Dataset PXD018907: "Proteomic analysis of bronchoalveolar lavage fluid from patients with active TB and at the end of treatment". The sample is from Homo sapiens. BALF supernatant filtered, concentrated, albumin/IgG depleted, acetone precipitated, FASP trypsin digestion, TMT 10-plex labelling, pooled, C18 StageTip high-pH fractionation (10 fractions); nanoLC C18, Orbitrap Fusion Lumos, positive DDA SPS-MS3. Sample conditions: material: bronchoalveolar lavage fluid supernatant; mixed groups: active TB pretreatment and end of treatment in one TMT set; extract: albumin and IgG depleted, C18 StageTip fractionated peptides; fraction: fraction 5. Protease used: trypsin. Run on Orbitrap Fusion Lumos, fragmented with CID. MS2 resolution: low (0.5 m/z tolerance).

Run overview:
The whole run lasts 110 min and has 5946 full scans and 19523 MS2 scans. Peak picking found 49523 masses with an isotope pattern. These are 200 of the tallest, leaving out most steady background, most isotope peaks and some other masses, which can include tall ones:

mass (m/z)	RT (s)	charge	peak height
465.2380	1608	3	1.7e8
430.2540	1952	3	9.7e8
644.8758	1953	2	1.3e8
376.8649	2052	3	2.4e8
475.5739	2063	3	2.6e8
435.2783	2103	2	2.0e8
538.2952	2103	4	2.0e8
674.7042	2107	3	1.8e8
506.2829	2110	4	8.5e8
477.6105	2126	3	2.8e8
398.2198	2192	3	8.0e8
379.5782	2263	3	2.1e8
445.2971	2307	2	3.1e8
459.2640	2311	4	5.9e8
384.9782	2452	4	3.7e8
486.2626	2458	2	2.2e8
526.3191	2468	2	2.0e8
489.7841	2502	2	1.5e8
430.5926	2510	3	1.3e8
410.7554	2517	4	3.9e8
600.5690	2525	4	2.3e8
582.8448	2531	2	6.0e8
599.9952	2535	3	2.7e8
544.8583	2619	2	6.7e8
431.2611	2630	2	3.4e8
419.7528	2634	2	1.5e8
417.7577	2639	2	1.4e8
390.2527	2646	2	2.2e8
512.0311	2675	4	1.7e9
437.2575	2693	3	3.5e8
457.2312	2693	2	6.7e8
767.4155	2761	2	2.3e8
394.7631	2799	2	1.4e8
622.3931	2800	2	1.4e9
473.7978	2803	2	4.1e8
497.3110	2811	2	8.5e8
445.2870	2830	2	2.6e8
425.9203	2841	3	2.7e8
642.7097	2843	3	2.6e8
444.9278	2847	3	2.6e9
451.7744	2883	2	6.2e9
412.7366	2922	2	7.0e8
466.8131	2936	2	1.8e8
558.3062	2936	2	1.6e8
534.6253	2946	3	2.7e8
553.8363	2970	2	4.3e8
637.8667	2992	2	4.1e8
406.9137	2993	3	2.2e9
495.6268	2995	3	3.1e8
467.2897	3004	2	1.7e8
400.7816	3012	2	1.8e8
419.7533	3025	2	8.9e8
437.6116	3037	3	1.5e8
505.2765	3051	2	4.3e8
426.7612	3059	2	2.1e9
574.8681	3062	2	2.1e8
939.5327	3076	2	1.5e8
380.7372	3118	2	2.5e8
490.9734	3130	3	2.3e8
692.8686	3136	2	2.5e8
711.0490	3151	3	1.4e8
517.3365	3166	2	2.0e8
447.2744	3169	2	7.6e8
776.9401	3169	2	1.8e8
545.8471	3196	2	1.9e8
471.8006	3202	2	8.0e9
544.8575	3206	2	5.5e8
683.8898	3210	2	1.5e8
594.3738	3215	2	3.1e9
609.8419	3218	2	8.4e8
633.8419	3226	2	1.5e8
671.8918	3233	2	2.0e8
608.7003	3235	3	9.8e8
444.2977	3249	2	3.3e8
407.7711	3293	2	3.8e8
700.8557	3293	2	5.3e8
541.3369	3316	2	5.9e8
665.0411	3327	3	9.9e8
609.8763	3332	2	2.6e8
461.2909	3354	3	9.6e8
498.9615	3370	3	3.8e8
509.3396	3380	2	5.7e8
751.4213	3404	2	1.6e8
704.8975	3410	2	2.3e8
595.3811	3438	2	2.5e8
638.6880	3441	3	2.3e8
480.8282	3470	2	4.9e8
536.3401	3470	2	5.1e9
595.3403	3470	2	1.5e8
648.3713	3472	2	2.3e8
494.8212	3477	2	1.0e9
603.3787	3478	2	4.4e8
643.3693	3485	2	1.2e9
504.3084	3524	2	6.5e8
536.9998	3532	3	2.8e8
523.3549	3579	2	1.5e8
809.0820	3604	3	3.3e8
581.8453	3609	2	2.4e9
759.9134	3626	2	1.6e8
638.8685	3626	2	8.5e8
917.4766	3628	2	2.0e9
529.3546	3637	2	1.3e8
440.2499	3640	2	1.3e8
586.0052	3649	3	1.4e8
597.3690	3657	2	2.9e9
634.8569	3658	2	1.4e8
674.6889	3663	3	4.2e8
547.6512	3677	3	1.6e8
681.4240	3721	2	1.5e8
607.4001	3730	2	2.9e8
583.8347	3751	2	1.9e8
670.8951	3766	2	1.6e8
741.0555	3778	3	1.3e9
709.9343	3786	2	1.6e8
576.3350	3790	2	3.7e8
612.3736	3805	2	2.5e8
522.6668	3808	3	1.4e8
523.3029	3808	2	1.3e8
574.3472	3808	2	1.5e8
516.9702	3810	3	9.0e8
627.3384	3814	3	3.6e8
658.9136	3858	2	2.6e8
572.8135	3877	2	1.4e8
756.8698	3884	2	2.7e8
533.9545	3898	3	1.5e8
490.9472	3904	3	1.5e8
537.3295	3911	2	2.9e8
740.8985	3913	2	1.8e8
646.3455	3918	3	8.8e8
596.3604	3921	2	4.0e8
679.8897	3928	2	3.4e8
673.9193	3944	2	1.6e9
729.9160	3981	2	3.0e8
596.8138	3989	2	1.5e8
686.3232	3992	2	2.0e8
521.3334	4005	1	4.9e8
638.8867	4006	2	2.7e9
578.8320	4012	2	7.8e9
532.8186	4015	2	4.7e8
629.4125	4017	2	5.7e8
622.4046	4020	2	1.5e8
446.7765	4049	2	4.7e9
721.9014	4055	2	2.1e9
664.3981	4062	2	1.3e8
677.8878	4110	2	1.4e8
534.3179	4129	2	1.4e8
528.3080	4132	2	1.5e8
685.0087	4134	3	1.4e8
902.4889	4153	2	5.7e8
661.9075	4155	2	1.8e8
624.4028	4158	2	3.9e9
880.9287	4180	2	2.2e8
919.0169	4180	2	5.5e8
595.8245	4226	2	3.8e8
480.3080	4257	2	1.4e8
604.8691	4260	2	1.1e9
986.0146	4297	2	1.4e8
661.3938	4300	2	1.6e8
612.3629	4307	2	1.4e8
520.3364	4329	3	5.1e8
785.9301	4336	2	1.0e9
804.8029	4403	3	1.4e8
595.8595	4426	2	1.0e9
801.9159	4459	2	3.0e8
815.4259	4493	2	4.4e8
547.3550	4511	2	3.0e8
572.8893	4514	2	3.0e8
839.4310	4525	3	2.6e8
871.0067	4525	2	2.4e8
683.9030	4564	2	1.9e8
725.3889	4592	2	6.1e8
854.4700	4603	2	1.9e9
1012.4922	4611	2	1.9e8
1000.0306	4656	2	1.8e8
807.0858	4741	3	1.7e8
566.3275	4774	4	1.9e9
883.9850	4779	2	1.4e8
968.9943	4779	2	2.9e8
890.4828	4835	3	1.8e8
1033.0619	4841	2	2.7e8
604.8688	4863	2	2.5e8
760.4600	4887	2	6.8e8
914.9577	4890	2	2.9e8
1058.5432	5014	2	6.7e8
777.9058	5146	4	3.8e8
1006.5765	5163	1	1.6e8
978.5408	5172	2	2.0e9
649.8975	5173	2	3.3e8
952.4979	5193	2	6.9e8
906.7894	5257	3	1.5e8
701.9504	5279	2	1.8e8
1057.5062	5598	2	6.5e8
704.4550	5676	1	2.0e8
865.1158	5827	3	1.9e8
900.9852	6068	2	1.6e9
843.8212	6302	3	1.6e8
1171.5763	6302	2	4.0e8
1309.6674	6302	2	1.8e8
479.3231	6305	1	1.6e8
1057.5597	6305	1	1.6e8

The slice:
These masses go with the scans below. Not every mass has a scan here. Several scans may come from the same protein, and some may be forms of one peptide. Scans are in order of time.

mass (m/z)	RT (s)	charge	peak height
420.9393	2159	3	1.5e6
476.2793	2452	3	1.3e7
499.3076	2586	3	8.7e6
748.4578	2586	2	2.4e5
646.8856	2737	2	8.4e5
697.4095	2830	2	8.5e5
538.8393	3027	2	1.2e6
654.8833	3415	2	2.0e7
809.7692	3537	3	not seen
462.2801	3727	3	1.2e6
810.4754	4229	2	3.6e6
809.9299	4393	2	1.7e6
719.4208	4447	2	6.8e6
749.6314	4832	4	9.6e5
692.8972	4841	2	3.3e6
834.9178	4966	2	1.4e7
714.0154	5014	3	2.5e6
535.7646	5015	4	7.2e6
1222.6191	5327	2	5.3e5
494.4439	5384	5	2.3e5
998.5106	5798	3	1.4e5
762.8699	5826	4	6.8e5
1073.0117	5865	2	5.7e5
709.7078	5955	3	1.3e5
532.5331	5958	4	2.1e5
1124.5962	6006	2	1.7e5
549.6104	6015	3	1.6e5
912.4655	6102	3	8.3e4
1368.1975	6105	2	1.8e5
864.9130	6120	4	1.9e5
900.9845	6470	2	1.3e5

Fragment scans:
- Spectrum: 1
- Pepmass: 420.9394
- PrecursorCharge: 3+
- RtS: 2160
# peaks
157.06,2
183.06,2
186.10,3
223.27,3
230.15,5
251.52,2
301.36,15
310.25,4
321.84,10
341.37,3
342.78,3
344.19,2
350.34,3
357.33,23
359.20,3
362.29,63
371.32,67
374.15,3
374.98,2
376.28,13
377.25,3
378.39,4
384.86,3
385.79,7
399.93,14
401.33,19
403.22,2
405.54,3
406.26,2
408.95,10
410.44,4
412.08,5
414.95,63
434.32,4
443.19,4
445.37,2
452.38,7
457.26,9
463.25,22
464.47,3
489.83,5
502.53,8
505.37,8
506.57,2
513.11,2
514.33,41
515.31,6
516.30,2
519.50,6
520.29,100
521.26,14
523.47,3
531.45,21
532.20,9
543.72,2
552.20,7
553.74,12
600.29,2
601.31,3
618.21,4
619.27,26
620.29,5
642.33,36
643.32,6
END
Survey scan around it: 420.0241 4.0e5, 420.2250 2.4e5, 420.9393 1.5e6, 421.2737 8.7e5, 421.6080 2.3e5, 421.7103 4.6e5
Fragment assignments:
376.28  y1
463.25  y2
520.29  y3
619.27  y4
310.25  y4²⁺
642.33  b4
321.84  b4²⁺
371.32  b5²⁺
399.93  b6²⁺
443.19  b7²⁺
359.20  y1-NH3
301.36  y4-H2O²⁺
362.29  b5-H2O²⁺
414.95  precursor-H2O³⁺
377.25  y1 iso1
521.26  y3 iso1
620.29  y4 iso1
643.32  b4 iso1
Sequence: NLGK[+229.1629]VGSK[+229.1629]
How sure: 90%
Lower-ranked matches: -
Source protein: Albumin (ALB, P02768)

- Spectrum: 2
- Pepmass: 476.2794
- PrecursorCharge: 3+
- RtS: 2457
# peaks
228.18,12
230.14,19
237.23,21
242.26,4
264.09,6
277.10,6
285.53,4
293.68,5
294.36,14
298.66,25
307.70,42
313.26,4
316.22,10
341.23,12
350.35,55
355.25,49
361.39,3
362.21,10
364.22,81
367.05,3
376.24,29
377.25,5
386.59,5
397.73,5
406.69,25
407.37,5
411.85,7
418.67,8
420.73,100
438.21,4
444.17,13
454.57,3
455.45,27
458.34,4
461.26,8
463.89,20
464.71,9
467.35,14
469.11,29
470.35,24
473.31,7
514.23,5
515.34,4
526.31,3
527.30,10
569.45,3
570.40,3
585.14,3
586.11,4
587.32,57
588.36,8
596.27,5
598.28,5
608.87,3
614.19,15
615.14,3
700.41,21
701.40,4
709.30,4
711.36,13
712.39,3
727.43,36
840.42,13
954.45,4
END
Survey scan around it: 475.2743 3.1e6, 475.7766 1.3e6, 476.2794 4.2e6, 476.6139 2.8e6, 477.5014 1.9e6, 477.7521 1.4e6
Fragment assignments: no assignments
Sequence: no reliable match

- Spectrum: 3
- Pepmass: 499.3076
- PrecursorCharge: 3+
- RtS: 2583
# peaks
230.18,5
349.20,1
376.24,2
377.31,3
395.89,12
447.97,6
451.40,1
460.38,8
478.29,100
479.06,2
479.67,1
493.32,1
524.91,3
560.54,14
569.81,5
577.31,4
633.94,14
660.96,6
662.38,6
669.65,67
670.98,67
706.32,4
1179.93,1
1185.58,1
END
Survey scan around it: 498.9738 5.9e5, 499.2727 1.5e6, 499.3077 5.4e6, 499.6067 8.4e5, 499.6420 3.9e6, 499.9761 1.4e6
Fragment assignments:
376.24  y1
395.89  y3²⁺
460.38  y4²⁺
524.91  y5²⁺
560.54  y6²⁺
377.31  b1
577.31  b3
706.32  b4
349.20  a1
Sequence: [+229.1629]-FAEEGK[+229.1629]K[+229.1629]
How sure: 90%
Lower-ranked matches: -
Source protein: Albumin (ALB, P02768)

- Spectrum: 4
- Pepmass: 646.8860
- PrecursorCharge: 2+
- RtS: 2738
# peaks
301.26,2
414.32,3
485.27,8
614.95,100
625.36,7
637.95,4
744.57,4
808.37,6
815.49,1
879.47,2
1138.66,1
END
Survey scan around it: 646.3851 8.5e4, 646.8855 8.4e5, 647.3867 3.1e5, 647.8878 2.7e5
Fragment assignments:
808.37  y5
879.47  y6
301.26  b1
414.32  b2
485.27  b3
637.95  precursor-H2O²⁺
Sequence: [+229.1629]-ALAPSTM[+15.9949]K[+229.1629]
How sure: 85%
Lower-ranked matches: -
Source protein: Actin, cytoplasmic 1 (ACTB, P60709) (or a close relative)

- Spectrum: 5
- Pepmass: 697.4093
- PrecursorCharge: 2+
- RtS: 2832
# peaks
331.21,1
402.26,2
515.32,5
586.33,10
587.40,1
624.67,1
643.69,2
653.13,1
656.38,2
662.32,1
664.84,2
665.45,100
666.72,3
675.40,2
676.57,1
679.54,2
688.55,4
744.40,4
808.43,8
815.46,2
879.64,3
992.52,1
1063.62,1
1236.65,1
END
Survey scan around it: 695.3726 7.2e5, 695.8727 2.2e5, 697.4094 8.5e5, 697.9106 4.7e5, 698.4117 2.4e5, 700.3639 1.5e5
Compared with scan 4, this peptide measures about 101.05 Da heavier. Shared peaks include that scan's y5 and y6. Shifted by that mass: scan 4's b1 to 402.26 (b2 here), b2 to 515.32 (b3 here), b3 to 586.33 (b4 here).
Fragment assignments:
808.43  y5
879.64  y6
331.21  b1
402.26  b2
515.32  b3
586.33  b4
665.45  b5-H2O
688.55  precursor-H2O²⁺
587.40  b4 iso1
Sequence: [+229.1629]-TALAPSTM[+15.9949]K[+229.1629]
How sure: 99%
Lower-ranked matches: -
Source protein: Actin, cytoplasmic 1 (ACTB, P60709) (or a close relative)

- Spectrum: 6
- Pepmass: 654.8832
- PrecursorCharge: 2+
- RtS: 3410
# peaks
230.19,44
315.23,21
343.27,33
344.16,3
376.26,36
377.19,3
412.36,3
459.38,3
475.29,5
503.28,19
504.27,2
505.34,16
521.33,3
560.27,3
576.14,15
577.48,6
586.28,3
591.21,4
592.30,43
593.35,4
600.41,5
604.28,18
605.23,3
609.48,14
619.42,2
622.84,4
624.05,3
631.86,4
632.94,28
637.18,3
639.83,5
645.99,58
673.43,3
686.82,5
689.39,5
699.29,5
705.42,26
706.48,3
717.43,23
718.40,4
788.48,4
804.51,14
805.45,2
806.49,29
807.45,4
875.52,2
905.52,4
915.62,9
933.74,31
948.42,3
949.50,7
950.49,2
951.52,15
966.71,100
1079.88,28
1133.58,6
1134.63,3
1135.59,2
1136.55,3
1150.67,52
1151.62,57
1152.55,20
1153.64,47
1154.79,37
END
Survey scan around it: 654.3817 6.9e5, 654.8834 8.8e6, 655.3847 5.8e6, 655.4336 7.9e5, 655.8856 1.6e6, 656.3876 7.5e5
Fragment assignments:
376.26  y1
505.34  y2
592.30  y3
705.42  y4
806.49  y5
966.71  y6
343.27  b1
503.28  b2
604.28  b3
717.43  b4
804.51  b5
788.48  y5-H2O
948.42  y6-H2O
949.50  y6-NH3
586.28  b3-H2O
915.62  b6-H2O
315.23  a1
475.29  a2
689.39  a4
905.52  a6
645.99  precursor-H2O²⁺
377.19  y1 iso1
504.27  b2 iso1
593.35  y3 iso1
605.23  b3 iso1
706.48  y4 iso1
718.40  b4 iso1
805.45  b5 iso1
807.45  y5 iso1
950.49  y6-NH3 iso1
Sequence: [+229.1629]-IC[+57.0215]TLSEK[+229.1629]
How sure: 99%
Lower-ranked matches: -
Source protein: Albumin (ALB, P02768)

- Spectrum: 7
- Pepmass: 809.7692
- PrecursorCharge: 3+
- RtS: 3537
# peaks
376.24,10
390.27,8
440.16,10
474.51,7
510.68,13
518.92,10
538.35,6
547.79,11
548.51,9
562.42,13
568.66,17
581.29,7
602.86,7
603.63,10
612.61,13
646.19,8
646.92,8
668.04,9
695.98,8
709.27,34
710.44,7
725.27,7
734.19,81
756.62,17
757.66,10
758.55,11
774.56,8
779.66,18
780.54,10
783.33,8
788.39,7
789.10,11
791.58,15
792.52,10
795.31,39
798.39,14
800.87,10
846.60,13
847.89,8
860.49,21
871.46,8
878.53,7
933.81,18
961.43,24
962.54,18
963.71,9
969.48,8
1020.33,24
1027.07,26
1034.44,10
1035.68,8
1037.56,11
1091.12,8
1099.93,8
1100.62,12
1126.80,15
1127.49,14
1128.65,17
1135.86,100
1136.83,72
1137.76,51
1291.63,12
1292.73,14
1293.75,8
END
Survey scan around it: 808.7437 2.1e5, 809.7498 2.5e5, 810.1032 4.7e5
Fragment assignments:
376.24  y1
846.60  y3
612.61  y6²⁺
734.19  y8²⁺
933.81  y11²⁺
969.48  y12²⁺
390.27  b1
562.42  b3
709.27  b4
961.43  b6
538.35  b7²⁺
602.86  b8²⁺
847.89  b12²⁺
791.58  y9²⁺ or b11²⁺
710.44  b4 iso1
962.54  b6 iso1
Sequence: [+229.1629]-C[+57.0215]TAFHDNEETFLK[+229.1629]K[+229.1629]
How sure: 99%
Lower-ranked matches: -
Source protein: Albumin (ALB, P02768)

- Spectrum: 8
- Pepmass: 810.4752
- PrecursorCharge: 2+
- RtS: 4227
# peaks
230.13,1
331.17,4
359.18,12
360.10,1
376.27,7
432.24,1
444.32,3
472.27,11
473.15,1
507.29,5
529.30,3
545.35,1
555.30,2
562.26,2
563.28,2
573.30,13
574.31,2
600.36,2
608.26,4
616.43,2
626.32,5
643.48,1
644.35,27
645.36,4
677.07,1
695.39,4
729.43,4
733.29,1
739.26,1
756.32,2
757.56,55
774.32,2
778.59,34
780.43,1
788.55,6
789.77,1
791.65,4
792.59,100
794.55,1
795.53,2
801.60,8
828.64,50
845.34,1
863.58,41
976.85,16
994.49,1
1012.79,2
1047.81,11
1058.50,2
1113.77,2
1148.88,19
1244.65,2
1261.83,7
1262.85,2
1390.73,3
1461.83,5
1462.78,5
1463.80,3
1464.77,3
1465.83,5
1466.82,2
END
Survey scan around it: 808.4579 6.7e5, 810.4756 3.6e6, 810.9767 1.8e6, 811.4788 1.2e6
Fragment assignments:
376.27  y1
507.29  y2
608.26  y3
695.39  y4
792.59  y5
863.58  y6
976.85  y7
1047.81  y8
1148.88  y9
1261.83  y10
359.18  b1
472.27  b2
573.30  b3
644.35  b4
757.56  b5
828.64  b6
1012.79  b8
1113.77  b9
555.30  b3-H2O
626.32  b4-H2O
331.17  a1
444.32  a2
616.43  a4
801.60  precursor-H2O²⁺
360.10  b1 iso1
473.15  b2 iso1
574.31  b3 iso1
645.36  b4 iso1
1262.85  y10 iso1
Sequence: [+229.1629]-EITALAPSTMK[+229.1629]
How sure: 99%
Lower-ranked matches: -
Source protein: Actin, cytoplasmic 1 (ACTB, P60709) (or a close relative)

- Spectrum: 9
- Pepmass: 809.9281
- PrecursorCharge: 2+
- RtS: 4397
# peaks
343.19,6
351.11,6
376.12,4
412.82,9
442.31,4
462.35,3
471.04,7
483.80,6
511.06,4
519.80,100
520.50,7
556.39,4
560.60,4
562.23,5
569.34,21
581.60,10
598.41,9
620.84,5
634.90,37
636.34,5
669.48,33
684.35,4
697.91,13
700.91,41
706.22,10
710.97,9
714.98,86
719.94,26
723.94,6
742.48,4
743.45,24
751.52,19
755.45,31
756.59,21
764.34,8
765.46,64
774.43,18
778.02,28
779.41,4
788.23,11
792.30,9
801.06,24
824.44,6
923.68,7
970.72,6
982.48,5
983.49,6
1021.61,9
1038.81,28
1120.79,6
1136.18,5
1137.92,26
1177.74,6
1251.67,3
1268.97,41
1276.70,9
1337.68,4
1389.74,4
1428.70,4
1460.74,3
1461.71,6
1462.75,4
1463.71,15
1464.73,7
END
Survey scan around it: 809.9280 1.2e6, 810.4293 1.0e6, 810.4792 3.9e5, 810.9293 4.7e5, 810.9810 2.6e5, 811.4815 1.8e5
Fragment assignments:
1021.61  y9
1177.74  y10
1276.70  y11
923.68  b6
1038.81  b7
1137.92  b8
1268.97  b9
714.98  b10²⁺
765.46  b11²⁺
581.60  b3-NH3
1120.79  b8-NH3
706.22  b10-H2O²⁺
801.06  precursor-H2O²⁺
Sequence: [+229.1629]-LVRPEVDVMC[+57.0215]TA
How sure: 99%
Lower-ranked matches: -
Source protein: Albumin (ALB, P02768)

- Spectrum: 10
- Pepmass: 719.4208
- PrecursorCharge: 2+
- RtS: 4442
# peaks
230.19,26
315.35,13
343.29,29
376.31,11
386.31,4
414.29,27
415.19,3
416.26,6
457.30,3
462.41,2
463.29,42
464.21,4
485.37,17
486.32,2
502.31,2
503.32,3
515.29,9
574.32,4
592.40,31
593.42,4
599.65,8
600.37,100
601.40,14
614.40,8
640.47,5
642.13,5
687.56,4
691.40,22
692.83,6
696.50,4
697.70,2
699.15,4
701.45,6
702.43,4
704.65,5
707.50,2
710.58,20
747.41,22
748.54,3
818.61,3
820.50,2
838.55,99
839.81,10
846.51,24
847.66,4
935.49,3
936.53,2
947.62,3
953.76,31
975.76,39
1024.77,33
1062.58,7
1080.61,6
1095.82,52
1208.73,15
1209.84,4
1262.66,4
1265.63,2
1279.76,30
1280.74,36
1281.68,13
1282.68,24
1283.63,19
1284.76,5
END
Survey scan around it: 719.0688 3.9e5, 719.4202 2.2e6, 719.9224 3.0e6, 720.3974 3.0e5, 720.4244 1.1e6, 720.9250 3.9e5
Fragment assignments:
376.31  y1
463.29  y2
592.40  y3
691.40  y4
838.55  y5
953.76  y6
1024.77  y7
1095.82  y8
343.29  b1
414.29  b2
485.37  b3
600.37  b4
747.41  b5
846.51  b6
975.76  b7
1062.58  b8
574.32  y3-H2O
820.50  y5-H2O
935.49  y6-H2O
315.35  a1
386.31  a2
457.30  a3
818.61  a6
947.62  a7
710.58  precursor-H2O²⁺
415.19  b2 iso1
464.21  y2 iso1
486.32  b3 iso1
593.42  y3 iso1
601.40  b4 iso1
748.54  b5 iso1
847.66  b6 iso1
Sequence: [+229.1629]-LAADFVESK[+229.1629]
How sure: 99%
Lower-ranked matches: -
Source protein: Albumin (ALB, P02768)

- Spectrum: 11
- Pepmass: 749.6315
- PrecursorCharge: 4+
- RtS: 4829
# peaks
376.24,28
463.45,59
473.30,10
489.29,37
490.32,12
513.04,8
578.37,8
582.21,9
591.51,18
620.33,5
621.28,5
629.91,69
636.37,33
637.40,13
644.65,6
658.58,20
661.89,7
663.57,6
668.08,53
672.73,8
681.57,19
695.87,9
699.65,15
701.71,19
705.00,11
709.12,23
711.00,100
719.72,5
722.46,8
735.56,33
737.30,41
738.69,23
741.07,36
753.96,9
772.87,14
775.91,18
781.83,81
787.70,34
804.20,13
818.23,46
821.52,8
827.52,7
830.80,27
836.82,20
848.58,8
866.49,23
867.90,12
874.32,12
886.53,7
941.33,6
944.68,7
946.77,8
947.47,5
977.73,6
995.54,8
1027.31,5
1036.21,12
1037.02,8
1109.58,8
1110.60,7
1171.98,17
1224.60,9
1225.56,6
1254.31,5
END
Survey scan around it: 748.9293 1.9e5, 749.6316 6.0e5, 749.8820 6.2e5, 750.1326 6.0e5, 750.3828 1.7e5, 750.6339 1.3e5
Fragment assignments:
376.24  y1
489.29  y2
636.37  y3
737.30  y4
866.49  y5
995.54  y6
1109.58  y7
1224.60  y8
681.57  y9²⁺
1036.21  y15²⁺
582.21  b3
463.45  b6²⁺
513.04  b7²⁺
578.37  b8²⁺
709.12  b10²⁺
818.23  b12²⁺
886.53  b13²⁺
591.51  b13³⁺
629.91  b14³⁺
711.00  b16³⁺
753.96  b17³⁺
787.70  b18³⁺
1254.31  b19²⁺
874.32  b20³⁺
848.58  y5-H2O
735.56  b11-H2O²⁺
1171.98  b18-NH3²⁺ or b18-H2O²⁺
490.32  y2 iso1
637.40  y3 iso1
1110.60  y7 iso1
1225.56  y8 iso1
Sequence: [+229.1629]-VRPEVDVMC[+57.0215]TAFHDNEETFLK[+229.1629]
How sure: 99%
Lower-ranked matches: -
Source protein: Albumin (ALB, P02768)

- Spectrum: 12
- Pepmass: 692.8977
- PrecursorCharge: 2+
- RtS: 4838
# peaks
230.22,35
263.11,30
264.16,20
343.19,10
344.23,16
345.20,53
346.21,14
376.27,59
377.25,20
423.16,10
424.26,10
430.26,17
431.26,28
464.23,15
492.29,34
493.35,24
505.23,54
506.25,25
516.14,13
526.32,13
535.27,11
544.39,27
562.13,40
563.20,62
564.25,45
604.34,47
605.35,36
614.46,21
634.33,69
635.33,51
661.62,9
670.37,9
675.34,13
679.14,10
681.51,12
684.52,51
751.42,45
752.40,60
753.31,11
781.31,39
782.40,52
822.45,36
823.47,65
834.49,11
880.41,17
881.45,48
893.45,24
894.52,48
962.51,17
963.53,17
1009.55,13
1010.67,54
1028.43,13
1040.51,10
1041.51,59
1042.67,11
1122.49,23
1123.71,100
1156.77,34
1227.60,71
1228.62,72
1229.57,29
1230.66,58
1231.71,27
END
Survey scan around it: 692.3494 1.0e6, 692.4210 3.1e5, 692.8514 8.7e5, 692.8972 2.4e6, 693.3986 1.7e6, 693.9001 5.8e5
Fragment assignments:
376.27  y1
505.23  y2
604.34  y3
751.42  y4
822.45  y5
893.45  y6
1040.51  y7
345.20  b1
492.29  b2
563.20  b3
634.33  b4
781.31  b5
880.41  b6
1009.55  b7
464.23  a2
535.27  a3
377.25  y1 iso1
506.25  y2 iso1
Sequence: [+229.1629]-DFAAFVEK[+229.1629]
How sure: 99%
Lower-ranked matches: -
Source protein: Albumin (ALB, P02768)

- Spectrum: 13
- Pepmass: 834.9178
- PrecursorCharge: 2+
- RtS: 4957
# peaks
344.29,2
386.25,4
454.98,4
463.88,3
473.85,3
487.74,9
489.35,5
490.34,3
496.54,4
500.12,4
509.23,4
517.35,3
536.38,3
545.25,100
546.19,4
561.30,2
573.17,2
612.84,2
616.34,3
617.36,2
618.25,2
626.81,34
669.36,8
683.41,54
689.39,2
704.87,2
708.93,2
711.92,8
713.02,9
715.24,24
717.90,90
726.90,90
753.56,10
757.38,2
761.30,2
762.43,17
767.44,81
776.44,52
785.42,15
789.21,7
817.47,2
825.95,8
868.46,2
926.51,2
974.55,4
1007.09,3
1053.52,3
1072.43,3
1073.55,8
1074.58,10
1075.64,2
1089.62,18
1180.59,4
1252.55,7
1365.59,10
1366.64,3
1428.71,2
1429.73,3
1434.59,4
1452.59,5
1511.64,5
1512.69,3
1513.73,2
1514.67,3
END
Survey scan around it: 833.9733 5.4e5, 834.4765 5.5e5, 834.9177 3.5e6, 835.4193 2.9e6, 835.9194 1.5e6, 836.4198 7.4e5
Fragment assignments:
386.25  b1
517.35  b2
974.55  b6
487.74  b6²⁺
1089.62  b7
545.25  b7²⁺
1252.55  b8
626.81  b8²⁺
1365.59  b9
683.41  b9²⁺
1452.59  b10
726.90  b10²⁺
776.44  b11²⁺
500.12  b2-NH3
757.38  b4-NH3
1072.43  b7-NH3
1434.59  b10-H2O
489.35  a2
817.47  a5
825.95  precursor-H2O²⁺
1366.64  b9 iso1
Sequence: [+229.1629]-RMPC[+57.0215]AEDYLSVV
How sure: 99%
Lower-ranked matches: -
Source protein: Albumin (ALB, P02768)

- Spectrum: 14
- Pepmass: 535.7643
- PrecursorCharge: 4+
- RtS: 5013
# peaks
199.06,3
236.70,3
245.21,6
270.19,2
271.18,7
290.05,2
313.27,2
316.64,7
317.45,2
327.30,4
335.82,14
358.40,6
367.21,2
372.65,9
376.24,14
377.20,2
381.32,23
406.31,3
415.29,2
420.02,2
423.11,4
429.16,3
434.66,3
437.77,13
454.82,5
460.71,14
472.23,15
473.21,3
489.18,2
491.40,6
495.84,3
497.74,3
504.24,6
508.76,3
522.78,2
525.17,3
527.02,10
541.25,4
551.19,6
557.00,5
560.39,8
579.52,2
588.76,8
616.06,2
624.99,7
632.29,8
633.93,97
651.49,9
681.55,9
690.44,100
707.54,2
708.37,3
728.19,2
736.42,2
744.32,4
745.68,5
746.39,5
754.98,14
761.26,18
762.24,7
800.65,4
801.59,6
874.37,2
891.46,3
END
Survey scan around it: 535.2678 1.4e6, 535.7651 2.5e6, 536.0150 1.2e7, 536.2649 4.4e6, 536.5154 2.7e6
Fragment assignments:
376.24  y1
560.39  y7²⁺
633.93  y8²⁺
690.44  y9²⁺
754.98  y10²⁺
472.23  b2
632.29  b3
761.26  b4
381.32  b4²⁺
874.37  b5
437.77  b5²⁺
681.55  y9-H2O²⁺
744.32  b4-NH3
651.49  b8²⁺ or y3-NH3
377.20  y1 iso1
473.21  b2 iso1
762.24  b4 iso1
Sequence: [+229.1629]-QNC[+57.0215]ELFEQLGEYK[+229.1629] + an aluminium ion in place of three protons (+23.958 Da) (site open)
How sure: 90%
Lower-ranked matches: -
Source protein: Albumin (ALB, P02768)

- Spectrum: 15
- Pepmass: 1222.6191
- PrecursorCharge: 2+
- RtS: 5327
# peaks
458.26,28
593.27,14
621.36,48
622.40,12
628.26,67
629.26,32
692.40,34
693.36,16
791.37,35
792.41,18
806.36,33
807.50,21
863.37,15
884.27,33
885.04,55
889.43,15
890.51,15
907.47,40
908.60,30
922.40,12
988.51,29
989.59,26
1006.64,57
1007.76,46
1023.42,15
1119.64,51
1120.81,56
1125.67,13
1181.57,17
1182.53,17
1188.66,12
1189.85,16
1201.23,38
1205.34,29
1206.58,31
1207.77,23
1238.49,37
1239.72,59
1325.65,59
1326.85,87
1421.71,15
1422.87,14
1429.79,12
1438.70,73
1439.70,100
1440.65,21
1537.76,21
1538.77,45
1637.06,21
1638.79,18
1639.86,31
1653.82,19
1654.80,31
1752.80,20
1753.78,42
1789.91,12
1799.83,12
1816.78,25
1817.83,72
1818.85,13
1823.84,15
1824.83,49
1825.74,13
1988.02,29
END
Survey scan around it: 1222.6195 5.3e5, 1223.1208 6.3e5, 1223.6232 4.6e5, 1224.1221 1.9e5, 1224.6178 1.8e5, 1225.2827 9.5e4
Fragment assignments:
628.26  y6
791.37  y7
922.40  y8
1023.42  y9
1181.57  y11
1238.49  y12
1325.65  y13
1438.70  y14
1537.76  y15
1638.79  y16
1752.80  y17
1823.84  y18
458.26  b2
621.36  b3
692.40  b4
806.36  b5
907.47  b6
1006.64  b7
1119.64  b8
1206.58  b9
1421.71  b12
1653.82  b14
1816.78  b15
889.43  b6-H2O
988.51  b7-H2O
1188.66  b9-H2O
1799.83  b15-NH3
593.27  a3
622.40  b3 iso1
629.26  y6 iso1
693.36  b4 iso1
792.41  y7 iso1
807.50  b5 iso1
1007.76  b7 iso1
1207.77  b9 iso1
1422.87  b12 iso1
Sequence: [+229.1629]-DLYANTVLSGGTTMYPGIADR
How sure: 99%
Lower-ranked matches: -
Source protein: Actin, cytoplasmic 1 (ACTB, P60709) (or a close relative)

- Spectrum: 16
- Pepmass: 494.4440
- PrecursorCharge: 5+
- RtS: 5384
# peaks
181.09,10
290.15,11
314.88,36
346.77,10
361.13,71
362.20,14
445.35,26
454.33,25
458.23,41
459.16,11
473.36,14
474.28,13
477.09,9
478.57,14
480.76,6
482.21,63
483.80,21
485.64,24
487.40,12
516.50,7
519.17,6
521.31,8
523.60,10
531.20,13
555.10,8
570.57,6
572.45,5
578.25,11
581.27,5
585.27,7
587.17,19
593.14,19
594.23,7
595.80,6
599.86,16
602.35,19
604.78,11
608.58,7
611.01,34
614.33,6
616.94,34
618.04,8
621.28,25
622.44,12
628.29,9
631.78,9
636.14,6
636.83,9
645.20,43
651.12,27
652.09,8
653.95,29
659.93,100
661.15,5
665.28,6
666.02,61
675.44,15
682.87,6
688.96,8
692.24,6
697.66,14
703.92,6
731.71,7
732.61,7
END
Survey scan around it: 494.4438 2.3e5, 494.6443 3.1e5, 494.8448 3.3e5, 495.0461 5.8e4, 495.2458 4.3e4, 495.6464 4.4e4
Fragment assignments: no assignments
Sequence: none found

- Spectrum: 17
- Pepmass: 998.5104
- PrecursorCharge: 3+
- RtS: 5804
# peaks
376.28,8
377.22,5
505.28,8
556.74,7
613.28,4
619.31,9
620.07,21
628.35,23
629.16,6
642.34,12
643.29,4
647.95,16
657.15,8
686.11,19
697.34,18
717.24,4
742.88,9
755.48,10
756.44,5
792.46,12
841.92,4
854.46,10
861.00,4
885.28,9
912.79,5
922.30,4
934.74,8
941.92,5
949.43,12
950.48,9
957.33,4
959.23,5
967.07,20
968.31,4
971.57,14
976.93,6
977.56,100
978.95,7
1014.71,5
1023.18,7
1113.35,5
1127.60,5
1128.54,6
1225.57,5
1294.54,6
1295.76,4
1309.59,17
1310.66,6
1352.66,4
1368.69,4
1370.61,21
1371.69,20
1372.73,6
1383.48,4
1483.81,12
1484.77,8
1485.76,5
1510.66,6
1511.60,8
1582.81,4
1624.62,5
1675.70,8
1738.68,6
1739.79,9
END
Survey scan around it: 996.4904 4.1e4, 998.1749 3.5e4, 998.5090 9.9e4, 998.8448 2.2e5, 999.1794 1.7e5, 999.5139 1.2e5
Fragment assignments:
376.28  y1
505.28  y2
642.34  y3
755.48  y4
854.46  y5
1127.60  y7
1370.61  y9
686.11  y9²⁺
1483.81  y10
742.88  y10²⁺
1582.81  y11
841.92  y12²⁺
885.28  y13²⁺
1023.18  y15²⁺
377.22  b1
949.43  b6
1225.57  b8
1510.66  b11
1738.68  b13
1352.66  y9-H2O
1294.54  b9-H2O
697.34  b10-H2O²⁺
861.00  b13-H2O²⁺
628.35  y8²⁺ or y14³⁺
1309.59  b20²⁺ or y20²⁺
643.29  y3 iso1
756.44  y4 iso1
950.48  b6 iso1
1371.69  y9 iso1
1484.77  y10 iso1
Sequence: [+229.1629]-M[+15.9949]PC[+57.0215]AEDYLSVVLN[+0.9840]QLC[+57.0215]VLHEK[+229.1629]
How sure: 90%
Lower-ranked matches: -
Source protein: Albumin (ALB, P02768)

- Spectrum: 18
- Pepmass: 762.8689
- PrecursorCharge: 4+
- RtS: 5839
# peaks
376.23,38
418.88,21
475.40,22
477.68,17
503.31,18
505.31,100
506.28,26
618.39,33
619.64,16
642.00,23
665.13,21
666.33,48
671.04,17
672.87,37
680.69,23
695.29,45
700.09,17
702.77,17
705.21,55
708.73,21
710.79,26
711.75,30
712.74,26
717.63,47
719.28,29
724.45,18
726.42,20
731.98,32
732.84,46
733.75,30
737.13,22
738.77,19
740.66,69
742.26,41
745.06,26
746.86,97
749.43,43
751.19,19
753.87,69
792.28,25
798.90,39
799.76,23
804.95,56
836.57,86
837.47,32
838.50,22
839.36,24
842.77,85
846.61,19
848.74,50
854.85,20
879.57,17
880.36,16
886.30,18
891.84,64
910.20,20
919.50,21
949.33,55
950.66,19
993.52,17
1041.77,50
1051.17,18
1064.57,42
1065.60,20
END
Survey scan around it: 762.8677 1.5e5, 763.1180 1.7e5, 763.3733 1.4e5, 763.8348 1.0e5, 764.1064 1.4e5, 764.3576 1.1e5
Fragment assignments:
376.23  y1
505.31  y2
618.39  y3
879.57  y6
854.85  y14²⁺
919.50  y15²⁺
503.31  b2
666.33  b3
836.57  b5
1064.57  b7
506.28  y2 iso1
837.47  b5 iso1
1065.60  b7 iso1
Sequence: [+229.1629]-LC[+57.0215]YVALDFEQEM[+15.9949]ATAASSSSLEK[+229.1629] and an aluminium ion in place of three protons (+23.958 Da), position not fixed by the fragments
How sure: 90%
Lower-ranked matches: -
Source protein: Actin, cytoplasmic 1 (ACTB, P60709) (or a close relative)

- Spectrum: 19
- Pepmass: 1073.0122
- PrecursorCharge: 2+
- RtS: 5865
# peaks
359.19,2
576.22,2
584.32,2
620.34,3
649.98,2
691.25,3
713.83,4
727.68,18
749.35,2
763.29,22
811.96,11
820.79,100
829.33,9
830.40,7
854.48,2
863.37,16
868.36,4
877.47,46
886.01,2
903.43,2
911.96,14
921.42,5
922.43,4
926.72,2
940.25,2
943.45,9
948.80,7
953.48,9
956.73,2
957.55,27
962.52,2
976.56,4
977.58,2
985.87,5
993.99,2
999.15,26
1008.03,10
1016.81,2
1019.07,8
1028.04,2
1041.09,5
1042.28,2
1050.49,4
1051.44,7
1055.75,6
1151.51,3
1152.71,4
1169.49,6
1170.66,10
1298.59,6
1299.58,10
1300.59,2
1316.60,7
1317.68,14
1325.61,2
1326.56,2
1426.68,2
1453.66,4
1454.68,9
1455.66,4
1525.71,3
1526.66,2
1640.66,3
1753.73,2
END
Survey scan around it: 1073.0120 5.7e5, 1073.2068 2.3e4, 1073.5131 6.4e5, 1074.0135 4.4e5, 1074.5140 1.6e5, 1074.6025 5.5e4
Fragment assignments:
829.33  y7
976.56  y8
1325.61  y11
1454.68  y12
1525.71  y13
763.29  y13²⁺
359.19  b1
620.34  b3
691.25  b4
921.42  b6
1169.49  b8
1316.60  b9
1453.66  b10
903.43  b6-H2O
1050.49  b7-H2O
1051.44  b7-NH3
1151.51  b8-H2O
1298.59  b9-H2O
1299.58  b9-NH3
727.68  y12²⁺ or b10²⁺
820.79  y14²⁺ or b12²⁺
977.58  y8 iso1
1300.59  b9-NH3 iso1
1455.66  y12 iso1
1526.66  y13 iso1
Sequence: [+229.1629]-EFNAETFTFHADIC[+57.0215]TL
How sure: 99%
Lower-ranked matches: -
Source protein: Albumin (ALB, P02768)

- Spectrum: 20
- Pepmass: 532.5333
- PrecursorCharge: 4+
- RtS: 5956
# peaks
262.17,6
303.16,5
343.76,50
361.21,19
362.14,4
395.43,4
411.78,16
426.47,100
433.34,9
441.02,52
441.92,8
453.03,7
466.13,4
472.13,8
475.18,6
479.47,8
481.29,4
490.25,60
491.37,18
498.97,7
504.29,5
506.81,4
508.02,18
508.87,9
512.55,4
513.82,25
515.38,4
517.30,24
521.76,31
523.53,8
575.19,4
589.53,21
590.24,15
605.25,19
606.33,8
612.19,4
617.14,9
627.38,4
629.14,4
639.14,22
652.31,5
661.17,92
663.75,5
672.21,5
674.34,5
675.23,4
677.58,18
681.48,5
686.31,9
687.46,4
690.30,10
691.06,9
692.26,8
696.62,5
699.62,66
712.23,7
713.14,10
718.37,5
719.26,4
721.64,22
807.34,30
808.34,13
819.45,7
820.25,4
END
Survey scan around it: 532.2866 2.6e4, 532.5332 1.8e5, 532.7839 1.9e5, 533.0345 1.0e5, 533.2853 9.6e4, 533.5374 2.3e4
Fragment assignments:
262.17  y2
361.21  y3
661.17  y12²⁺
718.37  y13²⁺
819.45  y15²⁺
490.25  b2
605.25  b3
807.34  b5
674.34  b4-H2O
362.14  y3 iso1
491.37  b2 iso1
606.33  b3 iso1
808.34  b5 iso1
Sequence: [+229.1629]-LFDSDPITVTVPVEVSR, carrying an aluminium ion in place of three protons (+23.958 Da) at an undetermined site
How sure: 90%
Lower-ranked matches: -
Source protein: Clusterin (CLU, P10909)

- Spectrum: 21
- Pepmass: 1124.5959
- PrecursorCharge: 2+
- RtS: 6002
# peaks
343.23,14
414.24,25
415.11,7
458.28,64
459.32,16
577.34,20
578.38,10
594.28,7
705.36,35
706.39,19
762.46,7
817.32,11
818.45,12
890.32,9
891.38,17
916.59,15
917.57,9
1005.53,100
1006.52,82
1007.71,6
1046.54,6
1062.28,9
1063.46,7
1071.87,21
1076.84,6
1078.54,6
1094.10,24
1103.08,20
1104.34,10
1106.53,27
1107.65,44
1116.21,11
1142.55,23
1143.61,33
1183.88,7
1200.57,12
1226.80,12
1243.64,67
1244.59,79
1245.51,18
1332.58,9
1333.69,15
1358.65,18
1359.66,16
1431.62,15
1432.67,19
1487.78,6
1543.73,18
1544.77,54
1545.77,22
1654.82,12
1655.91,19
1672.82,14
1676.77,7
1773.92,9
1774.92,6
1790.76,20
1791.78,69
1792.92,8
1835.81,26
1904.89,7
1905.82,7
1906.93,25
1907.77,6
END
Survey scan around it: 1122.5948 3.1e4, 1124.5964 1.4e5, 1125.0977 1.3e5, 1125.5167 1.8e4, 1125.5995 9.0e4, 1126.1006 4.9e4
Fragment assignments:
458.28  y4
817.32  y7
916.59  y8
1142.55  y10
1243.64  y11
1358.65  y12
1543.73  y14
343.23  b1
414.24  b2
577.34  b3
705.36  b4
762.46  b5
890.32  b6
1005.53  b7
1106.53  b8
1332.58  b10
1431.62  b11
1544.77  b12
1790.76  b14
1654.82  y15-NH3
1078.54  a8
415.11  b2 iso1
459.32  y4 iso1
578.38  b3 iso1
706.39  b4 iso1
917.57  y8 iso1
1359.66  y12 iso1
1545.77  b12 iso1
Sequence: [+229.1629]-LAYQGQDTPEVLMDIGLR
How sure: 99%
Lower-ranked matches: -
Source protein: Tyrosine-protein kinase receptor UFO (AXL, P30530)

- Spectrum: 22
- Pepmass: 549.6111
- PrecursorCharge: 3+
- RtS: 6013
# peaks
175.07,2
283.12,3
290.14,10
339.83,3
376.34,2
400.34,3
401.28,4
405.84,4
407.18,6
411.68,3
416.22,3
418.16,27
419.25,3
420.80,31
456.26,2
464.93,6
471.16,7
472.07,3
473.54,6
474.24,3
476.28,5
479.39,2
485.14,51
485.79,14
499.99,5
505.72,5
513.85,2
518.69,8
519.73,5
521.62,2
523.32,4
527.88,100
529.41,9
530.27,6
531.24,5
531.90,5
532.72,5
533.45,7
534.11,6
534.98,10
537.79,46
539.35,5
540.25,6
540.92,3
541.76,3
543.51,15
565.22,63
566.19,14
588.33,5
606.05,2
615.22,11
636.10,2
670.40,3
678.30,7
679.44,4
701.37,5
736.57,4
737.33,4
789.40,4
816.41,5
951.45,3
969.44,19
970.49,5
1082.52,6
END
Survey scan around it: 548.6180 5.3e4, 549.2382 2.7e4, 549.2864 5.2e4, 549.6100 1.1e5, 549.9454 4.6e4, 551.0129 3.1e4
Fragment assignments: no assignments
Sequence: no peptide assigned

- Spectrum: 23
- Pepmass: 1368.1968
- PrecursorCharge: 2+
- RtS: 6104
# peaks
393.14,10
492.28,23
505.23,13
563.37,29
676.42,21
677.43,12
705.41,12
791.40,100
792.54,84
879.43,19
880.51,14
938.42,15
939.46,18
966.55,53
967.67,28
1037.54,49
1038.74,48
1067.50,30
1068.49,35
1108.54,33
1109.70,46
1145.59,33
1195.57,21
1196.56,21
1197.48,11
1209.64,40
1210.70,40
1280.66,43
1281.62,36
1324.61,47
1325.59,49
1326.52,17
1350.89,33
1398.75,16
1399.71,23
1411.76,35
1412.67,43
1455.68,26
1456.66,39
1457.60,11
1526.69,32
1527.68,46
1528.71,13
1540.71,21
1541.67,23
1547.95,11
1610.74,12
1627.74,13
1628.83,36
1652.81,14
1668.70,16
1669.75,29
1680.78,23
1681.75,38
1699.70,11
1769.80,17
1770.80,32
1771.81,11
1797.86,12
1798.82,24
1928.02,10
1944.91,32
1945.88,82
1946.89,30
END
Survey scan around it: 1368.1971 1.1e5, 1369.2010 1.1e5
Fragment assignments:
505.23  y2
705.41  y4
879.43  y6
966.55  y7
1037.54  y8
1108.54  y9
1209.64  y10
1280.66  y11
1411.76  y12
1540.71  y13
1668.70  y14
1797.86  y15
1944.91  y16
393.14  b1
492.28  b2
563.37  b3
676.42  b4
791.40  b5
938.42  b6
1067.50  b7
1195.57  b8
1324.61  b9
1455.68  b10
1526.69  b11
1627.74  b12
1769.80  b14
1610.74  b12-NH3
1680.78  b13-H2O
1681.75  b13-NH3
677.43  b4 iso1
967.67  y7 iso1
1281.62  y11 iso1
1325.59  b9 iso1
1541.67  y13 iso1
Sequence: [+229.1629]-YVALDFEQEMATAASSSSLEK[+229.1629]
How sure: 99%
Lower-ranked matches: -
Source protein: Actin, cytoplasmic 1 (ACTB, P60709) (or a close relative)

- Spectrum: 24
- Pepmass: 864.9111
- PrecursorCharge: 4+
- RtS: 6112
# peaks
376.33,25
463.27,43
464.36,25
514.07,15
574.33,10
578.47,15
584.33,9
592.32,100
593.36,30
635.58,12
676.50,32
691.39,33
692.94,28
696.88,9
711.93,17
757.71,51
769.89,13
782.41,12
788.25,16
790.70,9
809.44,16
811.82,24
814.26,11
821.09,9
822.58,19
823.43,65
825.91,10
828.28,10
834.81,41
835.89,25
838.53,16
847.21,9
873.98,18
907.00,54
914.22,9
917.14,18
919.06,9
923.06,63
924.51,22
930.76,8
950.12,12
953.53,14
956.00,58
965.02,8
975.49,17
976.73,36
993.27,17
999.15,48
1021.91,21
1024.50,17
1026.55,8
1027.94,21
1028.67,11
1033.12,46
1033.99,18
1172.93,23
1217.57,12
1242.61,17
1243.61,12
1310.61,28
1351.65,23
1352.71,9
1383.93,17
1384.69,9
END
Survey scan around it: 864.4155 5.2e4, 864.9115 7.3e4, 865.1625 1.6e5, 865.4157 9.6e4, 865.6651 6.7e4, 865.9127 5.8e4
Compared with scan 10, the neutral mass is about 2018.79 Da heavier. The peaks in common include scan 10's y1, y2, y3, y4, y5, y6 and y7.
Fragment assignments:
376.33  y1
463.27  y2
592.32  y3
691.39  y4
838.53  y5
953.53  y6
1024.50  y7
696.88  y11²⁺
1026.55  b7
514.07  b7²⁺
578.47  b8²⁺
635.58  b9²⁺
692.94  b10²⁺
757.71  b11²⁺
976.73  b15²⁺
1033.12  b16²⁺
1383.93  b23²⁺
574.33  y3-H2O
907.00  y15²⁺ or b14²⁺
593.36  y3 iso1
Sequence: [+229.1629]-SHC[+57.0215]IAEVENDEMPADLPSLAADFVESK[+229.1629] and an aluminium ion in place of three protons (+23.958 Da), position not fixed by the fragments
How sure: 90%
Lower-ranked matches: -
Source protein: Albumin (ALB, P02768)

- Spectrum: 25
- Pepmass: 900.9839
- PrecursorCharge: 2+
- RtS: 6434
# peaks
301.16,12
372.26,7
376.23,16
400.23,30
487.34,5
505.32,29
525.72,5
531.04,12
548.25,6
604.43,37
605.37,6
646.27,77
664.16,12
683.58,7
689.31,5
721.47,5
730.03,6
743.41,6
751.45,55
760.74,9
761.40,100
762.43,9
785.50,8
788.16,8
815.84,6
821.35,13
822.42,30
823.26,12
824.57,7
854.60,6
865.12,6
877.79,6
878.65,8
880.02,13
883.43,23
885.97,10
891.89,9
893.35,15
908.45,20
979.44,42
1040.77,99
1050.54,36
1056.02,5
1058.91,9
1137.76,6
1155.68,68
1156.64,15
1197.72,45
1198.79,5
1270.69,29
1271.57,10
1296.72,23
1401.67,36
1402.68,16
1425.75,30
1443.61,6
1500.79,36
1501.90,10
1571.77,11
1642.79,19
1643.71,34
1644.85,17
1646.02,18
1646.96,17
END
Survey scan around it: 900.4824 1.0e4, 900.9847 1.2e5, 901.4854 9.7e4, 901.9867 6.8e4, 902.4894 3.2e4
Compared with scan 12, this peptide measures about 416.17 Da heavier. The peaks in common include scan 12's y1, y2, y3, y4, y5 and y7. Moved by the same mass: that scan's b1 to 761.40 (b5 here), b2 to 908.45 (b6 here), b3 to 979.44 (b7 here), b4 to 1050.54 (b8 here), b5 to 1197.72 (b9 here).
Fragment assignments:
376.23  y1
505.32  y2
604.43  y3
751.45  y4
822.42  y5
1040.77  y7
1155.68  y8
1270.69  y9
1401.67  y10
1500.79  y11
301.16  b1
400.23  b2
646.27  b4
761.40  b5
908.45  b6
979.44  b7
1050.54  b8
1197.72  b9
1296.72  b10
1425.75  b11
487.34  y2-H2O
1137.76  y8-H2O
743.41  b5-H2O
372.26  a2
891.89  precursor-H2O²⁺
605.37  y3 iso1
762.43  b5 iso1
823.26  y5 iso1
1156.64  y8 iso1
1198.79  b9 iso1
1271.57  y9 iso1
1402.68  y10 iso1
1501.90  y11 iso1
Sequence: [+229.1629]-AVMDDFAAFVEK[+229.1629]
How sure: 99%
Lower-ranked matches: -
Source protein: Albumin (ALB, P02768)

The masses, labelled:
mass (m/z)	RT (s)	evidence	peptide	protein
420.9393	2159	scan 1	NLGK[+229.1629]VGSK[+229.1629]	ALB
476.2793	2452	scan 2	unassigned	-
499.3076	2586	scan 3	[+229.1629]-FAEEGK[+229.1629]K[+229.1629]	ALB
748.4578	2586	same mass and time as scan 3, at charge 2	[+229.1629]-FAEEGK[+229.1629]K[+229.1629]	ALB
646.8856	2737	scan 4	[+229.1629]-ALAPSTM[+15.9949]K[+229.1629]	ACTB (or a close relative)
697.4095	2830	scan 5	[+229.1629]-TALAPSTM[+15.9949]K[+229.1629]	ACTB (or a close relative)
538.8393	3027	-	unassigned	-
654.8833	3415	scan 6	[+229.1629]-IC[+57.0215]TLSEK[+229.1629]	ALB
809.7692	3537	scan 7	[+229.1629]-C[+57.0215]TAFHDNEETFLK[+229.1629]K[+229.1629]	ALB
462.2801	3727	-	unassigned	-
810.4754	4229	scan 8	[+229.1629]-EITALAPSTMK[+229.1629]	ACTB (or a close relative)
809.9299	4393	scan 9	[+229.1629]-LVRPEVDVMC[+57.0215]TA	ALB
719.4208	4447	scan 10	[+229.1629]-LAADFVESK[+229.1629]	ALB
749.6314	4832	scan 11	[+229.1629]-VRPEVDVMC[+57.0215]TAFHDNEETFLK[+229.1629]	ALB
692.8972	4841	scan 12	[+229.1629]-DFAAFVEK[+229.1629]	ALB
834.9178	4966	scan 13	[+229.1629]-RMPC[+57.0215]AEDYLSVV	ALB
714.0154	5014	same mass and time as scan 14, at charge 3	[+229.1629]-QNC[+57.0215]ELFEQLGEYK[+229.1629] with an aluminium ion in place of three protons (+23.958 Da) (unlocalised)	ALB
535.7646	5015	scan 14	[+229.1629]-QNC[+57.0215]ELFEQLGEYK[+229.1629] with an aluminium ion in place of three protons (+23.958 Da) (unlocalised)	ALB
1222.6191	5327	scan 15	[+229.1629]-DLYANTVLSGGTTMYPGIADR	ACTB (or a close relative)
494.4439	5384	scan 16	unassigned	-
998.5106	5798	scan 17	[+229.1629]-M[+15.9949]PC[+57.0215]AEDYLSVVLN[+0.9840]QLC[+57.0215]VLHEK[+229.1629]	ALB
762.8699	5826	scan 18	[+229.1629]-LC[+57.0215]YVALDFEQEM[+15.9949]ATAASSSSLEK[+229.1629] plus an aluminium ion in place of three protons (+23.958 Da), site not determined	ACTB (or a close relative)
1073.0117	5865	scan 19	[+229.1629]-EFNAETFTFHADIC[+57.0215]TL	ALB
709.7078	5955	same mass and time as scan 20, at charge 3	[+229.1629]-LFDSDPITVTVPVEVSR with an aluminium ion in place of three protons (+23.958 Da); the site is not settled	CLU
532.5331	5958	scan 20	[+229.1629]-LFDSDPITVTVPVEVSR and an aluminium ion in place of three protons (+23.958 Da), position not fixed by the fragments	CLU
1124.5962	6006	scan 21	[+229.1629]-LAYQGQDTPEVLMDIGLR	AXL
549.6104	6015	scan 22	unassigned	-
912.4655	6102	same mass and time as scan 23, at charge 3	[+229.1629]-YVALDFEQEMATAASSSSLEK[+229.1629]	ACTB (or a close relative)
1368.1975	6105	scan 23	[+229.1629]-YVALDFEQEMATAASSSSLEK[+229.1629]	ACTB (or a close relative)
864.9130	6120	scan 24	[+229.1629]-SHC[+57.0215]IAEVENDEMPADLPSLAADFVESK[+229.1629] plus an aluminium ion in place of three protons (+23.958 Da), site not determined	ALB
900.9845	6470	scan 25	[+229.1629]-AVMDDFAAFVEK[+229.1629]	ALB

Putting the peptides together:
- Scans 1, 3, 6, 7, 9, 10, 11, 12, 13, 14, 17, 19, 24 and 25: 14 peptides of Albumin (ALB, P02768). These scans cover residues 139-161, 311-337, 414-426, 453-460, 469-490, 525-543, 570-581 and 592-598 of its 609 residues.
- Scans 4, 5, 8, 15, 18 and 23: 6 peptides of Actin, cytoplasmic 1 (ACTB, P60709). These scans cover residues 216-238, 292-312 and 316-326 of its 375 residues. Each could also come from a close relative.